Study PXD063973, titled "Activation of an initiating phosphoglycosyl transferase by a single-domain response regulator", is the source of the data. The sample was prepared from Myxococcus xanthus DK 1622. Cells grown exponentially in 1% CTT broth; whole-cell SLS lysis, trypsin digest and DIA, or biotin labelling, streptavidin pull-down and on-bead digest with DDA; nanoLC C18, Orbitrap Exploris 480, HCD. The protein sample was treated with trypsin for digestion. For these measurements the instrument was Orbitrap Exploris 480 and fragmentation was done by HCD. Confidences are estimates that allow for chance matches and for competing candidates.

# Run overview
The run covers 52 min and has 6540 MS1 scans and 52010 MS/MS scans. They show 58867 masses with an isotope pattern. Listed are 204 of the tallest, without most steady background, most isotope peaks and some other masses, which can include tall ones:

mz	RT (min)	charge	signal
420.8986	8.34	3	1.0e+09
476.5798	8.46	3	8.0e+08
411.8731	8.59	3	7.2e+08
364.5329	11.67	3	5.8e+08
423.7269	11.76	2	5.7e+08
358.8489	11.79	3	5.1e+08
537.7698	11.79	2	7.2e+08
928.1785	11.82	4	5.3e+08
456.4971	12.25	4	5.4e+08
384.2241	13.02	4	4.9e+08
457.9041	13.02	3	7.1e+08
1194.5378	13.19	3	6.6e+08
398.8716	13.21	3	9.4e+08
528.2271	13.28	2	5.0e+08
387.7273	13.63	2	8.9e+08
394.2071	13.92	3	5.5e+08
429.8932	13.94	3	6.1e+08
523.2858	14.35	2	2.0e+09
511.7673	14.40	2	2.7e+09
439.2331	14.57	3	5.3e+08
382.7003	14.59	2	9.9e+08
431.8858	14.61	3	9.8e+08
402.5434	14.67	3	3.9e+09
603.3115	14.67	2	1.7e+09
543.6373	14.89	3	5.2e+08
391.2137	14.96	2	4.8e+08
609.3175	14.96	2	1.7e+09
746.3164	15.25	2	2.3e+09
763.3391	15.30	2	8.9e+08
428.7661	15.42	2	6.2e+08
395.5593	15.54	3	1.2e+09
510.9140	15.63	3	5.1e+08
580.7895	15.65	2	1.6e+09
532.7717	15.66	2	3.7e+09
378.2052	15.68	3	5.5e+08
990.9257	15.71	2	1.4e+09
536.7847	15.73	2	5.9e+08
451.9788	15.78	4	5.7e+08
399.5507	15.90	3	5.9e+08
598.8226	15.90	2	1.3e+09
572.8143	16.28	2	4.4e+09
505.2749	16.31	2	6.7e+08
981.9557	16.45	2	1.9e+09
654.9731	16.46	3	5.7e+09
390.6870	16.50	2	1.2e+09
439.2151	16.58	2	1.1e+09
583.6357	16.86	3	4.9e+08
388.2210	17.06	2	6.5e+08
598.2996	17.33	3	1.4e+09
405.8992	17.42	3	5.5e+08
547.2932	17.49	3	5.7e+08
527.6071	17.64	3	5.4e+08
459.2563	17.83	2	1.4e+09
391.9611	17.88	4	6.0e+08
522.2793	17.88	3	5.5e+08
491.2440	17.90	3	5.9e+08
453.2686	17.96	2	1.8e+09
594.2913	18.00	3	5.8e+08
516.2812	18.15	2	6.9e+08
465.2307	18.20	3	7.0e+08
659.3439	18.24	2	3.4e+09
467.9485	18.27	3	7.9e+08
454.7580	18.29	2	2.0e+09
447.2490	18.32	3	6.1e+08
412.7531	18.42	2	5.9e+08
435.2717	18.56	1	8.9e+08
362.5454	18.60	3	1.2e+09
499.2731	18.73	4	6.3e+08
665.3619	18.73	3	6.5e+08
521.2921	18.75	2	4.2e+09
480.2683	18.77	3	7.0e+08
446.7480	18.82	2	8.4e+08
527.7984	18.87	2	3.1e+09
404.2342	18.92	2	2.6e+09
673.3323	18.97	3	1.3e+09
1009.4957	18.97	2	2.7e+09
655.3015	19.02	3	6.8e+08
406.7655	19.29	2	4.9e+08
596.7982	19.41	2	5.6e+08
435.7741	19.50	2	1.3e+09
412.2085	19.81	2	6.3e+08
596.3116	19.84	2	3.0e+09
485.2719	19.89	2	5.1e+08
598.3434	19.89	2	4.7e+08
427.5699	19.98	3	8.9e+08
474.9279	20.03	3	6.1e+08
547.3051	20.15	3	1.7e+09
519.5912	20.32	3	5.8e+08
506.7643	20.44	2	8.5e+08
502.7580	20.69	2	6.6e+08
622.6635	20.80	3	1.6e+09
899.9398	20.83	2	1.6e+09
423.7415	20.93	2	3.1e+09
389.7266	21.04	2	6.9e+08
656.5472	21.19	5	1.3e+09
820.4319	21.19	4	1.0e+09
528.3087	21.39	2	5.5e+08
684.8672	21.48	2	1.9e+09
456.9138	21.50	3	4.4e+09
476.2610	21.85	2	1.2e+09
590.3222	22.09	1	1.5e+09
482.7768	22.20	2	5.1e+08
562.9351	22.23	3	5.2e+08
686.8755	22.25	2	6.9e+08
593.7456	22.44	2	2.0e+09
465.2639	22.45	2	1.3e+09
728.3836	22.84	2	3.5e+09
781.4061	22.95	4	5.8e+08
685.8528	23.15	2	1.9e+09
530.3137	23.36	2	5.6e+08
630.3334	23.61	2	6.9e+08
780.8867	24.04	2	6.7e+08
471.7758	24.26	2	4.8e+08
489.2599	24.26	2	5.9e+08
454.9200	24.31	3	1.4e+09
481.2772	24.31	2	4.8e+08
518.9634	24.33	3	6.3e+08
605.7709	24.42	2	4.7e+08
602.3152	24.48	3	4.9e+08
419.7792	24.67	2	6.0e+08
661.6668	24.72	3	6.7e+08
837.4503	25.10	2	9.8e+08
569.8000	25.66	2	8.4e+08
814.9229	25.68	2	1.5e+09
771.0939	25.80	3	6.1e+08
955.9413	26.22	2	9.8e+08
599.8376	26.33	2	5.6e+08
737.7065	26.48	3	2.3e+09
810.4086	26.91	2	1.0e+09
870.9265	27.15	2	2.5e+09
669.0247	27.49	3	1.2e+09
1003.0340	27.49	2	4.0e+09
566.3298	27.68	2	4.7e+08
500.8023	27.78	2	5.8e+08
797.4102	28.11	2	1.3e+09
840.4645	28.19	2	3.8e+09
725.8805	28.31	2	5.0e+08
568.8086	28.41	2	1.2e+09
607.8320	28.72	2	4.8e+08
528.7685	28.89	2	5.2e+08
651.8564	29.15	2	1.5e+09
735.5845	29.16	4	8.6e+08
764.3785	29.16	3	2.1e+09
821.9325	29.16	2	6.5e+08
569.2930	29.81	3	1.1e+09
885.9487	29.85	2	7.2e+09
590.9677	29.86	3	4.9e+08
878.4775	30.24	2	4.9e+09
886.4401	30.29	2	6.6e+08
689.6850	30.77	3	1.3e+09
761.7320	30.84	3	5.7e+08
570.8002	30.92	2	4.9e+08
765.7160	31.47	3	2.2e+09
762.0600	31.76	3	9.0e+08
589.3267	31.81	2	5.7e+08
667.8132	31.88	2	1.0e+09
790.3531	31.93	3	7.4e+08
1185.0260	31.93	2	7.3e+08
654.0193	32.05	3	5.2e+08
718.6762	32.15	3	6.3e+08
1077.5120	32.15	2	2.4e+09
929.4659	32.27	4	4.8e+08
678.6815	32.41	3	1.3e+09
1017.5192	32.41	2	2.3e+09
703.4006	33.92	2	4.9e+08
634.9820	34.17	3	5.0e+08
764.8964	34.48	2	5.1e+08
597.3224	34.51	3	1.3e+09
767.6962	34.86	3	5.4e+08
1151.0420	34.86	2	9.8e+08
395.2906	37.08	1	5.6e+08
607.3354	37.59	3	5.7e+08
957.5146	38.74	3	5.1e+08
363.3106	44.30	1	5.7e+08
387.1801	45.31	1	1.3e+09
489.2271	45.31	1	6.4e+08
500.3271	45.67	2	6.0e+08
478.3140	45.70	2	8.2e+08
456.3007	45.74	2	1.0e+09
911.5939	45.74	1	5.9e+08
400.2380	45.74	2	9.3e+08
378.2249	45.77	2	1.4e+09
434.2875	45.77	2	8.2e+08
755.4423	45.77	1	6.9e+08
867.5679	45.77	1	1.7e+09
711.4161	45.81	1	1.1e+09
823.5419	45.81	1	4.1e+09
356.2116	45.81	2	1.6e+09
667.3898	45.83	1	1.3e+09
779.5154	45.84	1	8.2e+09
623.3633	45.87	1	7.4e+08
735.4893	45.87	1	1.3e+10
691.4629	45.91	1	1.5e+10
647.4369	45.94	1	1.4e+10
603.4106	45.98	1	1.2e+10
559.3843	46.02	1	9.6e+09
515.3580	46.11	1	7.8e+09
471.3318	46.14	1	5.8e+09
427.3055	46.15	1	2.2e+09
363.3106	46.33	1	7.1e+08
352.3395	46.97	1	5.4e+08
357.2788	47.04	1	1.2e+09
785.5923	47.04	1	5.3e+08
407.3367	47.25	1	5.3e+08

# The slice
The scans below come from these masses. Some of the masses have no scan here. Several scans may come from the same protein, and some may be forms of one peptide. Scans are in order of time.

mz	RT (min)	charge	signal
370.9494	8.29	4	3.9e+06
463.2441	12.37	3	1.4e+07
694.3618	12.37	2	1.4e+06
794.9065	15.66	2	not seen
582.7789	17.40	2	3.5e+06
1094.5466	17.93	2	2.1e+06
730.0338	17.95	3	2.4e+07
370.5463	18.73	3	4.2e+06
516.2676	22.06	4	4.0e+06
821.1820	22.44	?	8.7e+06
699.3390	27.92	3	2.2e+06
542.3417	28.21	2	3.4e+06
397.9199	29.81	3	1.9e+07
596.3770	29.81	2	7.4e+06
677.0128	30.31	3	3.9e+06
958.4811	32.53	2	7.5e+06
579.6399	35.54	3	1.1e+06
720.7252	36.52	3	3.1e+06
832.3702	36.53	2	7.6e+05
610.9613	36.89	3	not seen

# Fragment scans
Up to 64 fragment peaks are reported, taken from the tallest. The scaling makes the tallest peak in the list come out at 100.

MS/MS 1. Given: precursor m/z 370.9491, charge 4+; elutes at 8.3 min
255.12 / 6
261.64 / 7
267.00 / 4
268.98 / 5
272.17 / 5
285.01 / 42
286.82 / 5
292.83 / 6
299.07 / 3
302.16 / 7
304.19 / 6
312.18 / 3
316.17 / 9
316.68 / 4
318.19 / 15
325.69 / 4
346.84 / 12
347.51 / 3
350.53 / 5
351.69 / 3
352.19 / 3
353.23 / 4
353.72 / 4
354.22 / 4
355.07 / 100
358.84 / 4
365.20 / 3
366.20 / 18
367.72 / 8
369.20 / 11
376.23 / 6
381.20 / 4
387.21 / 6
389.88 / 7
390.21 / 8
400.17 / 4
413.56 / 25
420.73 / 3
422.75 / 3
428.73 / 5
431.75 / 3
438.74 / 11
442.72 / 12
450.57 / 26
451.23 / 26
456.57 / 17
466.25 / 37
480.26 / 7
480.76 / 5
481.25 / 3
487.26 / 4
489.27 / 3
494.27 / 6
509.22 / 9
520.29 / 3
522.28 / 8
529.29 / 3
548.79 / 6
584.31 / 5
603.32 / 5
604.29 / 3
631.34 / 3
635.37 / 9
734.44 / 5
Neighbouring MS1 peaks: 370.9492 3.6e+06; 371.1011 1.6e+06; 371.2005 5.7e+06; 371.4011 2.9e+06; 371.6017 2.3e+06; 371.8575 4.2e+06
Assignments:
312.18 y2 +HR
369.20 y3 +G
466.25 y4 +P
603.32 y5 +H
302.16 y5(2+)
422.75 y7(2+) +KI
480.26 y8(2+) +D
548.79 y9(2+) +H
366.20 y9(3+)
584.31 y10(2+) +A
389.88 y10(3+)
413.56 y11(3+) +A
456.57 y12(3+) +E
494.27 HDKI internal
390.21 y10(3+) M+1
Putative IDs:
#1 LEAAHDKIHPGHR (confidence 99%)

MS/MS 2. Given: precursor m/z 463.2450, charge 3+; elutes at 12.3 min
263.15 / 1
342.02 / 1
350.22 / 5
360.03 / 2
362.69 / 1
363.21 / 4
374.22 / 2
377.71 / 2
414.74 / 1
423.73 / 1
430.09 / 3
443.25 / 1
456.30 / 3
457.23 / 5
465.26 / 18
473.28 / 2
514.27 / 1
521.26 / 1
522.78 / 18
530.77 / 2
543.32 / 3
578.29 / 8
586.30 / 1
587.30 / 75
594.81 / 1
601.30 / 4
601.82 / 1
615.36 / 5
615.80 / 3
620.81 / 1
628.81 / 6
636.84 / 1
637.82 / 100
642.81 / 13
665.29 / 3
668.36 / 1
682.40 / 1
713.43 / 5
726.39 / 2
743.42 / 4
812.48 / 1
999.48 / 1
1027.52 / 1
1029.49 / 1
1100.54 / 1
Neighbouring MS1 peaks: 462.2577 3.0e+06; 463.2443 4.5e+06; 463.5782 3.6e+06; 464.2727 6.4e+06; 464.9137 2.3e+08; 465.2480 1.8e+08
Assignments:
456.30 y4
543.32 y5 +S
350.22 y6(2+) +R
414.74 y7(2+) +E
465.26 y8(2+) +T
522.78 y9(2+) +D
587.30 y10(2+) +E
637.82 y11(2+) +T
1029.49 b9
682.40 y6-NH3
1027.52 y9-NH3
514.27 y9-NH3(2+)
578.29 y10-H2O(2+)
628.81 y11-H2O(2+)
Putative IDs:
#1 LTEDTERSPIAR (confidence 99%)

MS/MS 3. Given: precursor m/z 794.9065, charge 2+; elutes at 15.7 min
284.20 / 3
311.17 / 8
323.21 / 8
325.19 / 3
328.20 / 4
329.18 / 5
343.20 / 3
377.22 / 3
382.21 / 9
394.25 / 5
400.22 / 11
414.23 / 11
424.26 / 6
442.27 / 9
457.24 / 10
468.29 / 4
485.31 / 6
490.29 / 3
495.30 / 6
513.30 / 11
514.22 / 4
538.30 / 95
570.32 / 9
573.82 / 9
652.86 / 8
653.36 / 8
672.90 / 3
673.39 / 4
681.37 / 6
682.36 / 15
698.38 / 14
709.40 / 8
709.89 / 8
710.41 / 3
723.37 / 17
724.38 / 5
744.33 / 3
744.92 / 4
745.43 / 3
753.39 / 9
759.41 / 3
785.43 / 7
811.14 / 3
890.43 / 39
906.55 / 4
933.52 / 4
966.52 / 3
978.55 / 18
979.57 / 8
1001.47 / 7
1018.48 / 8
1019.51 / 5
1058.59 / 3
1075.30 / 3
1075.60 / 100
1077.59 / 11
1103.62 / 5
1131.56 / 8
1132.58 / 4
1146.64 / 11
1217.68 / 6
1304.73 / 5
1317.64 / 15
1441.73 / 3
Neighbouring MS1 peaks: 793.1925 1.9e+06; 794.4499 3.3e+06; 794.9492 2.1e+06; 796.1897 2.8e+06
Assignments:
377.22 y3 +MVK
890.43 y8
1018.48 y9 +Q
1131.56 y10 +L
1317.64 y12 +GE
723.37 y13(2+) +K
328.20 b4
457.24 b5 +E
570.32 b6 +L
698.38 b7 +Q
1001.47 y9-NH3
311.17 b4-NH3
681.37 b7-NH3
682.36 b7-NH3 M+1
Putative IDs:
#1 AAKGELQPATEDMVK picked at isotope +1 (confidence 99%)

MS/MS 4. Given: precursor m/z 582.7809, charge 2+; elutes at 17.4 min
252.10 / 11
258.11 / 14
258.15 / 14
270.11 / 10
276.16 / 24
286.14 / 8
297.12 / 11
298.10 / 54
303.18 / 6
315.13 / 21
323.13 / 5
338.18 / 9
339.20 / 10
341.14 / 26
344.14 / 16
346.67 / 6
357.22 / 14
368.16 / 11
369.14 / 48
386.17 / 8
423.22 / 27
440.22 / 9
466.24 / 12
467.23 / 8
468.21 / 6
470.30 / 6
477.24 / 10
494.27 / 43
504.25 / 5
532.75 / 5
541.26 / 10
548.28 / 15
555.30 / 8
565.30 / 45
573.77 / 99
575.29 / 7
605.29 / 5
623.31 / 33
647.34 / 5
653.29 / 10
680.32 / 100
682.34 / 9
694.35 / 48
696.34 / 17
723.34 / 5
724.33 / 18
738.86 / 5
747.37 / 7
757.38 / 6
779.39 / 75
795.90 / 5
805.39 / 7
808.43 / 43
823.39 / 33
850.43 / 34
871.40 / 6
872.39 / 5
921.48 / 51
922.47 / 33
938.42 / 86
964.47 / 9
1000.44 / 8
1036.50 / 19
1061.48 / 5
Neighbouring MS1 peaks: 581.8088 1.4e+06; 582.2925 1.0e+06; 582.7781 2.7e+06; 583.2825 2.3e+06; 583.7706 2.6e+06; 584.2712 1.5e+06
Assignments:
276.16 y2 +EK
423.22 y3 +F
494.27 y4 +A
565.30 y5 +A
680.32 y6 +D
779.39 y7 +V
850.43 y8 +A
1036.50 y10 +DA
315.13 b3 +QDA
386.17 b4 +A
258.15 y2-H2O
477.24 y4-NH3
548.28 y5-NH3
297.12 b3-H2O
298.10 b3-NH3
368.16 b4-H2O
369.14 b4-NH3
467.23 b5-H2O
468.21 b5-NH3
653.29 b7-H2O
724.33 b8-H2O
871.40 b9-H2O
1000.44 b10-H2O
573.77 p-H2O(2+)
258.11 DAA internal
286.14 AVD internal
Putative IDs:
#1 QDAAVDAAFEK (confidence 99%)

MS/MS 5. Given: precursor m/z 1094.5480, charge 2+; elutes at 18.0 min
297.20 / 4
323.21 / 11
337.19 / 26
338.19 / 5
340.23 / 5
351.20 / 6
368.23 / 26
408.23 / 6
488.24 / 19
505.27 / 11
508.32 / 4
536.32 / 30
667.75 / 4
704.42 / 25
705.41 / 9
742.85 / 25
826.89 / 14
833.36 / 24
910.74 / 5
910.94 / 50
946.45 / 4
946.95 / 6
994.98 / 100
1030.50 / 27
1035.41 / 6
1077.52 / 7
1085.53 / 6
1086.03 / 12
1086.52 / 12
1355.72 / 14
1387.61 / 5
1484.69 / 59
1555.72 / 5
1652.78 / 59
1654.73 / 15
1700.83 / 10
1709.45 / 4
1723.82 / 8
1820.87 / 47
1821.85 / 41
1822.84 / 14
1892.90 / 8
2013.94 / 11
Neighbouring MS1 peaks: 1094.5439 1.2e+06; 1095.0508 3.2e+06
Assignments:
488.24 y4
833.36 y7 +ESE
1035.41 y9 +SD
1387.61 y13
1484.69 y14 +P
742.85 y14(2+)
1555.72 y15 +A
1652.78 y16 +P
826.89 y16(2+)
1723.82 y17 +A
1820.87 y18 +P
910.94 y18(2+)
946.45 y19(2+) +A
994.98 y20(2+) +P
1030.50 y21(2+) +A
297.20 b3 +KAP
368.23 b4 +A
536.32 b6 +PA
1355.72 b15
1700.83 b18 +ESE
2013.94 b21 +PTD
351.20 b4-NH3
340.23 a4
1085.53 p-H2O(2+)
1086.03 p-NH3(2+)
337.19 APAP internal
946.95 y19(2+) M+1
Putative IDs:
#1 KAPAPAPAPPAALSDESEPTDR (confidence 99%)

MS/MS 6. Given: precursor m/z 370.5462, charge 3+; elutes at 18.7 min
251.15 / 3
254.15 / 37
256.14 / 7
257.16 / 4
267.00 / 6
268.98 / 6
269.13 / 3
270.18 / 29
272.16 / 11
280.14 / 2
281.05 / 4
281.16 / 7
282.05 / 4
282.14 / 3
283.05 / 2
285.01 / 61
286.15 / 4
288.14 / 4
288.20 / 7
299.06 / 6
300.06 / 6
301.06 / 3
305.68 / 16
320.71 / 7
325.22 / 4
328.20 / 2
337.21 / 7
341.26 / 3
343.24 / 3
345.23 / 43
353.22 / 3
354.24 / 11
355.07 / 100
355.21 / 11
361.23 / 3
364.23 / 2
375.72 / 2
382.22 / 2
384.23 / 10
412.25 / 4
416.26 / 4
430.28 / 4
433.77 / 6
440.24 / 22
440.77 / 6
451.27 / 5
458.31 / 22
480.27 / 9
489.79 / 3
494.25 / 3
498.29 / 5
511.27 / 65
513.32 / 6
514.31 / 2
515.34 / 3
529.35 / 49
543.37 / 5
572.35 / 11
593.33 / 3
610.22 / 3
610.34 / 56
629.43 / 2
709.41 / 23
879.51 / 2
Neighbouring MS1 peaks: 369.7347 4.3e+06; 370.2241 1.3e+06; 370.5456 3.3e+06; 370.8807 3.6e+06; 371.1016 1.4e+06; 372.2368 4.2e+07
Assignments:
440.24 y4
511.27 y5 +A
256.14 y5(2+)
610.34 y6 +V
305.68 y6(2+)
709.41 y7 +V
355.21 y7(2+)
879.51 y9 +GL
489.79 y10(2+) +V
288.14 b3 +MVG
494.25 y5-NH3
270.18 VGL internal
Putative IDs:
#1 MVGLVVAAHGR (confidence 99%)

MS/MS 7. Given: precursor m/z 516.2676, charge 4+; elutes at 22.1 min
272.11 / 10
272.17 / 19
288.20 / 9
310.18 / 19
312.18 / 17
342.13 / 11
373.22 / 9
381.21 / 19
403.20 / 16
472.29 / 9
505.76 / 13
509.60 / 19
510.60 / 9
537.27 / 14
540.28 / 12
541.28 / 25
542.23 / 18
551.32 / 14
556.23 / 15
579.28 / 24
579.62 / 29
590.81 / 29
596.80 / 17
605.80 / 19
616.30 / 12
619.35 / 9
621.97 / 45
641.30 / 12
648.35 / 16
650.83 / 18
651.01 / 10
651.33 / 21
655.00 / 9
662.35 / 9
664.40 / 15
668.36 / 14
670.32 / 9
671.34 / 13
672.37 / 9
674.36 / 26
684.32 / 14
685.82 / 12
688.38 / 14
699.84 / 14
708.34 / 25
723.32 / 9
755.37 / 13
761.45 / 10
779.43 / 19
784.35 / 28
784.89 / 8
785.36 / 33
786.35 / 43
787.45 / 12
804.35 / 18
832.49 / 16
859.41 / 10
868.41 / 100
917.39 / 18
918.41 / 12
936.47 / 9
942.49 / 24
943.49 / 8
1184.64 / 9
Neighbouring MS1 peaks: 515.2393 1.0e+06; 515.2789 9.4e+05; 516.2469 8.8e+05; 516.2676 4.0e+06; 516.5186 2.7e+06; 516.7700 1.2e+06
Assignments:
310.18 y2 +YK
381.21 y3 +A
551.32 y5 +GI
664.40 y6 +L
779.43 y7 +D
942.49 y8 +Y
540.28 y9(2+) +H
590.81 y10(2+) +T
755.37 y13(2+) +DVD
868.41 y15(2+) +PE
579.28 y15(3+)
621.97 y16(3+) +K
655.00 y17(3+) +V
668.36 b6
699.84 b12(2+)
784.89 b14(2+) +LG
859.41 y15-H2O(2+)
651.33 b6-NH3
342.13 PED internal
556.23 PEDVD internal
579.62 y15(3+) M+1
Putative IDs:
#1 VVKPEDVDTHYDLGIAYK (confidence 99%)

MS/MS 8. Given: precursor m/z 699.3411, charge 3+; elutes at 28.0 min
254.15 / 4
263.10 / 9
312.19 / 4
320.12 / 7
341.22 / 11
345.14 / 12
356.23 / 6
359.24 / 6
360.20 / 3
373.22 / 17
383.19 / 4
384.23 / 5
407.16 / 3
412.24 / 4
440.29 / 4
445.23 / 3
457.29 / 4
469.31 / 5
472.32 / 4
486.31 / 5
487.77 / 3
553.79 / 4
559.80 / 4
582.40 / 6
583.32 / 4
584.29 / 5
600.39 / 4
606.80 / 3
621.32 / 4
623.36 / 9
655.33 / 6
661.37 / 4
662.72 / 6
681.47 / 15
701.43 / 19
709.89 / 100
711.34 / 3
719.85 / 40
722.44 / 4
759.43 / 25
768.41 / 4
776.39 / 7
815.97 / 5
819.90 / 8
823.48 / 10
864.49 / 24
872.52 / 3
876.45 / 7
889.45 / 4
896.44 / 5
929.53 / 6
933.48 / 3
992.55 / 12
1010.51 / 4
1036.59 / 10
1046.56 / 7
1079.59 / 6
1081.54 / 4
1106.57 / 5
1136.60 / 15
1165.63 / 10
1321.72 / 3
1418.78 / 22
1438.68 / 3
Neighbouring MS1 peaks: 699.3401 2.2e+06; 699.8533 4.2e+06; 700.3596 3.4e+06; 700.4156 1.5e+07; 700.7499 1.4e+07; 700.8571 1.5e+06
Assignments:
360.20 y3 +GQR
584.29 y5 +SH
655.33 y6 +A
768.41 y7 +L
1010.51 y9 +NQ
1081.54 y10 +A
606.80 y11(2+) +M
1438.68 y13 +PE
719.85 y13(2+)
776.39 y14(2+) +L
819.90 y15(2+) +S
876.45 y16(2+) +L
345.14 b3 +SEQ
711.34 y13-NH3(2+)
Putative IDs:
#1 SEQLSLPEMANQLASHGQR (confidence 99%)

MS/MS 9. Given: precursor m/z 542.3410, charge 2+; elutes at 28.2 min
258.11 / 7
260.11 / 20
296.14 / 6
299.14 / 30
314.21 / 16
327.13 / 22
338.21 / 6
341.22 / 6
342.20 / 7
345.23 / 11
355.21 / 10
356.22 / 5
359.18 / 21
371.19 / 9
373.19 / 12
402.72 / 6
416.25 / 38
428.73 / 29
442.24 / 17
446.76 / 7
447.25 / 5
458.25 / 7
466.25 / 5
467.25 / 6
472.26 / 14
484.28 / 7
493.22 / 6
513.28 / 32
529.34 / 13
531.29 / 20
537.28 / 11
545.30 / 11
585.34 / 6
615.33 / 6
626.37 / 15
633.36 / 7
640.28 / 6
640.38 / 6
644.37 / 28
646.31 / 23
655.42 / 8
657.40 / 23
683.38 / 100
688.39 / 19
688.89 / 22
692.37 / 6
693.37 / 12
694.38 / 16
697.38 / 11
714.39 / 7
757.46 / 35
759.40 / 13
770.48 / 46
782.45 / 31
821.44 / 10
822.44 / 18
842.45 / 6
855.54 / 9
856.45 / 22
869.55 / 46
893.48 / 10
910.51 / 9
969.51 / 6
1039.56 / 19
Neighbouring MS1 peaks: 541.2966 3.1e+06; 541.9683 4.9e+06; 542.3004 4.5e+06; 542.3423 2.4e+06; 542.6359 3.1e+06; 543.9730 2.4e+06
Assignments:
416.25 y4
657.40 y6 +QL
770.48 y7 +I
869.55 y8 +V
314.21 b3 +TLV
Putative IDs:
#1 TLVIQLPTAK (confidence 99%)
Likely interfering peptide: VMQLLEQVGLASHAK [z=3] - y3 355.21, b3 359.18, y4 442.24, b4 472.26, y5 513.28, b5 585.34, y6 626.37, y7 683.38, b6 714.39, y8 782.45, b7 842.45, y9 910.51, y10 1039.56

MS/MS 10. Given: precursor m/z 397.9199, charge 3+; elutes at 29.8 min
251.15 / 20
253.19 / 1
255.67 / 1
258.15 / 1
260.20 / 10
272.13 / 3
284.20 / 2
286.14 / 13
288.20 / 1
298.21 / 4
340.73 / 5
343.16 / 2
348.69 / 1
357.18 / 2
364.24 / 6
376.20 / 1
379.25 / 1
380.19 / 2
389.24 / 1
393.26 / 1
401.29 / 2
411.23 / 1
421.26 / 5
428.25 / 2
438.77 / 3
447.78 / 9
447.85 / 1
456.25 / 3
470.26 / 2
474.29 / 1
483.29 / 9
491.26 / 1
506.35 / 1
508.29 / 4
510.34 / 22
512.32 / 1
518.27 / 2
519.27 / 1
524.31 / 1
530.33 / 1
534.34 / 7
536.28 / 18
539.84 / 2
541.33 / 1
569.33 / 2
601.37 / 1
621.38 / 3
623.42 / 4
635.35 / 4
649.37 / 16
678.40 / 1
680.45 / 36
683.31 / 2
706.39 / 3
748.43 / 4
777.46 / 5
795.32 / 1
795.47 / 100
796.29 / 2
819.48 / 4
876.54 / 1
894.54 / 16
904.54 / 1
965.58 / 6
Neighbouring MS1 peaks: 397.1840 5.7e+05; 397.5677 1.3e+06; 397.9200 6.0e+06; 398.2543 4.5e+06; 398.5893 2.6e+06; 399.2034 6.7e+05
Assignments:
260.20 y2 +IK
510.34 y4 +IH
255.67 y4(2+)
623.42 y5 +L
680.45 y6 +G
340.73 y6(2+)
795.47 y7 +D
894.54 y8 +V
447.78 y8(2+)
965.58 y9 +A
483.29 y9(2+)
539.84 y10(2+) +L
298.21 b3 +LLA
569.33 b6 +VDG
379.25 y3-H2O
777.46 y7-H2O
389.24 y7-H2O(2+)
876.54 y8-H2O
438.77 y8-H2O(2+)
474.29 y9-H2O(2+)
251.15 IH internal
272.13 VDG internal
284.20 LAV internal
286.14 AVD internal
343.16 AVDG internal
364.24 LIH internal
421.26 GLIH internal
Putative IDs:
#1 LLAVDGLIHIK (confidence 99%)

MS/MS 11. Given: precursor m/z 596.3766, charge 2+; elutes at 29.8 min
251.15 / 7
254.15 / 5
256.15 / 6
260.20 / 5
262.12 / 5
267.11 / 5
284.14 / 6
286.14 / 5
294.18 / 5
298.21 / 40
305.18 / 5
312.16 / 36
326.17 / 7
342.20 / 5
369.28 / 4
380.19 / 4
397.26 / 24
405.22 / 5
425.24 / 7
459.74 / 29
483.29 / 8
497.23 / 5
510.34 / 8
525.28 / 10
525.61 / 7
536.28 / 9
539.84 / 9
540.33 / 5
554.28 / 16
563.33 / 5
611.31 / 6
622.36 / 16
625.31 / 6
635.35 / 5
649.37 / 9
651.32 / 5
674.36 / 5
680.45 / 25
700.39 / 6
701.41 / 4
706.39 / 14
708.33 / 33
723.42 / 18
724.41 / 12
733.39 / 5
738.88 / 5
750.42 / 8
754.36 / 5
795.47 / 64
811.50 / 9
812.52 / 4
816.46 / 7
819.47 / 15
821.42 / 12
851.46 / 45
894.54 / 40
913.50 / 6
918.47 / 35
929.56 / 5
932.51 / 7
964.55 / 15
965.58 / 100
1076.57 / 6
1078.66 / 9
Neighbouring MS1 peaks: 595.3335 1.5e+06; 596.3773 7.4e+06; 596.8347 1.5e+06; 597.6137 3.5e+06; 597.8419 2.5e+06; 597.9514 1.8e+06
Same neutral mass as scan 10, at another charge and at about the same time. Recurring here: that scan's y2, y4, y6, y7, y8, y9, y9(2+) and y10(2+).
Assignments:
260.20 y2 +IK
397.26 y3 +H
510.34 y4 +I
680.45 y6 +GL
795.47 y7 +D
894.54 y8 +V
965.58 y9 +A
483.29 y9(2+)
1078.66 y10 +L
539.84 y10(2+)
298.21 b3 +LLA
286.14 AVD internal
Putative IDs:
#1 LLAVDGLIHIK (confidence 99%)

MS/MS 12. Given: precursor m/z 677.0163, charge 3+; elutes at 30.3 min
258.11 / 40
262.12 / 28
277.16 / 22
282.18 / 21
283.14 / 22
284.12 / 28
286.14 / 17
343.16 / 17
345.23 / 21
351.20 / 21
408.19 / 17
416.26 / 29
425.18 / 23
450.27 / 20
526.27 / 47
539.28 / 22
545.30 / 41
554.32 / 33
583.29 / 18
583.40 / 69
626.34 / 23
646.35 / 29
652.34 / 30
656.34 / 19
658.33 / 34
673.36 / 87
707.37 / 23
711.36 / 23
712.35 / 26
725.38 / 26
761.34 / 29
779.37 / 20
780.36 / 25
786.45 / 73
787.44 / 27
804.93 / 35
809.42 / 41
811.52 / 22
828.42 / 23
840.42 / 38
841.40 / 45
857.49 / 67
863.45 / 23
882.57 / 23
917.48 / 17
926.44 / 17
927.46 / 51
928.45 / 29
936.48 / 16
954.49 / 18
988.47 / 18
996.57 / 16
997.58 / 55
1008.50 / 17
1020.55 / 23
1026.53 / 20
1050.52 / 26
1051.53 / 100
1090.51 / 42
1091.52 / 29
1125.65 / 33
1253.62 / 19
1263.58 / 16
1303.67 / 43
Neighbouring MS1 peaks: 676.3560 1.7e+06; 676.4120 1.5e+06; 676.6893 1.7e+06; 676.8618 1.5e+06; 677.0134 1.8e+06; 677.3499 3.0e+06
Assignments: no assignments
Putative IDs: not identified

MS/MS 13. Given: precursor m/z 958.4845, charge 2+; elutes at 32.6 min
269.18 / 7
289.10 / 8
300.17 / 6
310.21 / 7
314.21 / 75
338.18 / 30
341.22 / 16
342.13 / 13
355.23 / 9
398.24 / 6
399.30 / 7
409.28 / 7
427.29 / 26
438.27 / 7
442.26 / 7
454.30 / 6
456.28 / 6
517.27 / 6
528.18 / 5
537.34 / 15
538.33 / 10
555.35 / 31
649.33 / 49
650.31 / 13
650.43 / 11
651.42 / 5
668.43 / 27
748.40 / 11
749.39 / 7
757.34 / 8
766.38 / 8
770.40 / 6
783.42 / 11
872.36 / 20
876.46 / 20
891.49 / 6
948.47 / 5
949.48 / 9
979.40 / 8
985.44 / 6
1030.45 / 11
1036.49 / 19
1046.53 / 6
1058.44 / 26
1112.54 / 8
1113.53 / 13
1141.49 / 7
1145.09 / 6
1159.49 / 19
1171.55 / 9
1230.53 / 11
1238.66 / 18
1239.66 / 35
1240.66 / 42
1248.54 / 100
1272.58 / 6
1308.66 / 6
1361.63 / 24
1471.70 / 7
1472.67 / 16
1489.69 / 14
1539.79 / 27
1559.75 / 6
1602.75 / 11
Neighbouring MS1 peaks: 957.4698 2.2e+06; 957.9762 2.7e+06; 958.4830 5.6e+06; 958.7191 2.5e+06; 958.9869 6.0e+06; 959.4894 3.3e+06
Against scan 9, this peptide measures about 832.29 Da heavier. The peaks in common include scan 9's b3. Shifted by that mass: that scan's y4 to 1248.54 (y11 here), y6 to 1489.69 (y13 here), y7 to 1602.75 (y14 here).
Assignments:
979.40 y8
1248.54 y11 +PTA
1361.63 y12 +L
1489.69 y13 +Q
1602.75 y14 +I
314.21 b3 +TLV
427.29 b4 +I
555.35 b5 +Q
668.43 b6 +L
1539.79 b14
770.40 b14(2+)
1230.53 y11-H2O
409.28 b4-H2O
537.34 b5-H2O
650.43 b6-H2O
399.30 a4
949.48 p-H2O(2+)
341.22 VIQ internal
355.23 IQL internal
398.24 PTAK internal
454.30 LVIQ internal
Putative IDs:
#1 TLVIQLPTAKEDDDWTA (confidence 90%)

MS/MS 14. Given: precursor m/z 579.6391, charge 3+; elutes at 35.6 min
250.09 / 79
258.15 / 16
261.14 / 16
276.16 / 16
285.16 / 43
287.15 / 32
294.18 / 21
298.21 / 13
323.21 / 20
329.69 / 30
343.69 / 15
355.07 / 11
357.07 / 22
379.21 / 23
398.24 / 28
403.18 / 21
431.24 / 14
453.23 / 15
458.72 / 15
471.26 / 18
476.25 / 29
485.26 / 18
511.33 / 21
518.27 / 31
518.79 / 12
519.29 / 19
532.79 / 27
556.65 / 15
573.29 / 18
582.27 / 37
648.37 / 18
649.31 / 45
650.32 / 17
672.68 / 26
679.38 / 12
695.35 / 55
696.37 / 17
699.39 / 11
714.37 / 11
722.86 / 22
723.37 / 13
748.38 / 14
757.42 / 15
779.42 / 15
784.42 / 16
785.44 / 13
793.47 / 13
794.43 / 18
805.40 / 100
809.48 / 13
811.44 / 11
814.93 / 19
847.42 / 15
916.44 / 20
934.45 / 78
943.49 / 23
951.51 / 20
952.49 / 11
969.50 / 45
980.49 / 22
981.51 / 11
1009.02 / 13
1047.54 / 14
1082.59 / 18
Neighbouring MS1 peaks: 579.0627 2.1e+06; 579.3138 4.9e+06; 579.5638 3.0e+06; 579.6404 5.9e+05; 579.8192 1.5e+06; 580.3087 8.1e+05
Assignments:
453.23 y3 +FMR
582.27 y4 +E
695.35 y5 +L
794.43 y6 +V
980.49 y8 +GE
757.42 b7
379.21 b7(2+)
943.49 b9 +GE
Putative IDs:
#1 TYKGPPLGEVLEFMR (confidence 90%)
Likely interfering peptide: IALPPKPEVYGTIEGVMSHFK [z=4] - y2 294.18, b3 298.21, y3 431.24, y4 518.27, y6 748.38, y7 805.40, y8 934.45

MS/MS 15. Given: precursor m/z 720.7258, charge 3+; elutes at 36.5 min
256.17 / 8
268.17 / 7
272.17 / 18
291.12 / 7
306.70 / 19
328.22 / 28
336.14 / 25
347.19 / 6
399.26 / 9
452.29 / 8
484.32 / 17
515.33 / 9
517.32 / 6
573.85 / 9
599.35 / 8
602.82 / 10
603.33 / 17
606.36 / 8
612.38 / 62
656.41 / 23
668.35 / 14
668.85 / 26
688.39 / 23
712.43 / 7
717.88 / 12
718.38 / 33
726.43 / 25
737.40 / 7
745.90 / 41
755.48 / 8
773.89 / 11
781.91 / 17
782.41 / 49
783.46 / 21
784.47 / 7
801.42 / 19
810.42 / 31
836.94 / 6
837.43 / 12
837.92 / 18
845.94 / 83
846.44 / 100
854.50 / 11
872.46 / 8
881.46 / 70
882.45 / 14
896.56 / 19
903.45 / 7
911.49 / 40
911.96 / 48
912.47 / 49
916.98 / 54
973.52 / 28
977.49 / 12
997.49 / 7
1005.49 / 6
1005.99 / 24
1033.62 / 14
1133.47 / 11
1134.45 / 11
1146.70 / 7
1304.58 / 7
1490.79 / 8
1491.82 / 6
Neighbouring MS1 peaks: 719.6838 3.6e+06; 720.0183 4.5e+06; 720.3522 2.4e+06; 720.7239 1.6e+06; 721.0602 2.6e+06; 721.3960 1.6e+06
Assignments:
272.17 y2 +PR
484.32 y4 +LV
599.35 y5 +D
712.43 y6 +L
896.56 y8 +LA
1033.62 y9 +H
517.32 y9(2+)
1146.70 y10 +L
573.85 y10(2+)
688.39 y13(2+) +GGD
1490.79 y14 +N[Deamidated]
745.90 y14(2+)
810.42 y15(2+) +E
845.94 y16(2+) +A
881.46 y17(2+) +A
916.98 y18(2+) +A
973.52 y19(2+) +L
328.22 b3 +TLL
399.26 b4 +A
801.42 y15-H2O(2+)
836.94 y16-H2O(2+)
837.43 y16-NH3(2+)
872.46 y17-H2O(2+)
452.29 b5-H2O
256.17 LAA internal
846.44 y16(2+) M+1
Putative IDs:
#1 TLLAAAEN[Deamidated]GGDLHLALDLVPR (confidence 99%)

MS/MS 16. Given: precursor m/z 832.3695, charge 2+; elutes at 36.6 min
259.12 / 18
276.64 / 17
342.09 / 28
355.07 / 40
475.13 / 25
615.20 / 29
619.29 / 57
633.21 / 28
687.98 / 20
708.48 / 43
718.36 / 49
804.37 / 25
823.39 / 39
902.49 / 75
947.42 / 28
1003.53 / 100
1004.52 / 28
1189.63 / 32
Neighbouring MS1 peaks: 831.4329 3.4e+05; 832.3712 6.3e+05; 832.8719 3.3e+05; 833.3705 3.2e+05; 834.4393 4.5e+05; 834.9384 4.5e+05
Assignments:
619.29 y5
718.36 y6 +V
902.49 y8 +AL
1003.53 y9 +T
475.13 b4
342.09 b3-H2O
Putative IDs:
#1 EDDDWTALVDELDK (confidence 90%)

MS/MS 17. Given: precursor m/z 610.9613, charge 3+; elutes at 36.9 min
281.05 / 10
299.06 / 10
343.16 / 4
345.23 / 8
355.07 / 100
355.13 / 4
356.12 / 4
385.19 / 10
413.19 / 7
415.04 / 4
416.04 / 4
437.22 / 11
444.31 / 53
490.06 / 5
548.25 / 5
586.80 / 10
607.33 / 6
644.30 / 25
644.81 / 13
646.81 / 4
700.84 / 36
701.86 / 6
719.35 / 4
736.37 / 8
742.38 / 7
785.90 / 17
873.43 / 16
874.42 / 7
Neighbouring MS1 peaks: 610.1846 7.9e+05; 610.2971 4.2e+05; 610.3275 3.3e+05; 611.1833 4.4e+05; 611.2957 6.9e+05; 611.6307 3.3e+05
Assignments:
345.23 y3 +VAR
607.33 y5 +FD
736.37 y6 +E
873.43 y7 +H
437.22 y7(2+)
586.80 y10(2+) +DAL
644.30 y11(2+) +D
700.84 y12(2+) +L
785.90 y14(2+) +GL
719.35 y6-NH3
413.19 b4-H2O
Putative IDs:
#1 EMGLLDDALHEFDVAR (confidence 99%)

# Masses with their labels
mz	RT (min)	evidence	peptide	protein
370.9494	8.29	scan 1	LEAAHDKIHPGHR	Uncharacterized protein (Q1DCB3)
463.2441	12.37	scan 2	LTEDTERSPIAR	Uncharacterized protein (Q1DCB3)
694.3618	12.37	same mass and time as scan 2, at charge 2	LTEDTERSPIAR	Uncharacterized protein (Q1DCB3)
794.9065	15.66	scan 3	AAKGELQPATEDMVK picked at isotope +1	Uncharacterized protein (Q1DCB3)
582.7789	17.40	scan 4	QDAAVDAAFEK	Uncharacterized protein (Q1DCB3)
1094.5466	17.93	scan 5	KAPAPAPAPPAALSDESEPTDR	aglZ
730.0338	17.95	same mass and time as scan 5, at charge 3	KAPAPAPAPPAALSDESEPTDR	aglZ
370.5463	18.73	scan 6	MVGLVVAAHGR	PTS system, mannose/fructose/sorbose family, IIA component (Q1CY66)
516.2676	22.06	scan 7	VVKPEDVDTHYDLGIAYK	TPR domain protein (Q1D0C0)
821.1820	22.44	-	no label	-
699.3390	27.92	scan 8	SEQLSLPEMANQLASHGQR	PTS system, mannose/fructose/sorbose family, IIA component (Q1CY66)
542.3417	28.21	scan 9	TLVIQLPTAK	aglZ
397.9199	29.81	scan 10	LLAVDGLIHIK	Uncharacterized protein (Q1DCB3)
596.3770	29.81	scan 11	LLAVDGLIHIK	Uncharacterized protein (Q1DCB3)
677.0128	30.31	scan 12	no label	-
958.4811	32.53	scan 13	TLVIQLPTAKEDDDWTA	aglZ
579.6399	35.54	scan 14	TYKGPPLGEVLEFMR	Transcriptional regulator, MarR family (Q1CY10)
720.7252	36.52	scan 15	TLLAAAEN[Deamidated]GGDLHLALDLVPR	Uncharacterized protein (Q1DCB3)
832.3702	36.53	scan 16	EDDDWTALVDELDK	aglZ
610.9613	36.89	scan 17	EMGLLDDALHEFDVAR	TPR domain protein (Q1D0C0)

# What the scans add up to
- Scans 1, 2, 3, 4, 10, 11 and 15: 6 peptides of Uncharacterized protein (MXAN_1453, Q1DCB3). These scans cover residues 123-133, 209-246, 257-277 and 301-313 of its 317 residues.
- Scans 5, 9, 13 and 16: 4 peptides of Adventurous-gliding motility protein Z (aglZ, Q1D823). These scans cover residues 1350-1395 of its 1395 residues.
- Scans 6 and 8: 2 peptides of PTS system, mannose/fructose/sorbose family, IIA component (MXAN_6535, Q1CY66). These scans cover residues 1-11 and 104-122 of its 139 residues.
- Scans 7 and 17: 2 peptides of TPR domain protein (MXAN_5766, Q1D0C0). These scans cover residues 884-917 of its 1060 residues.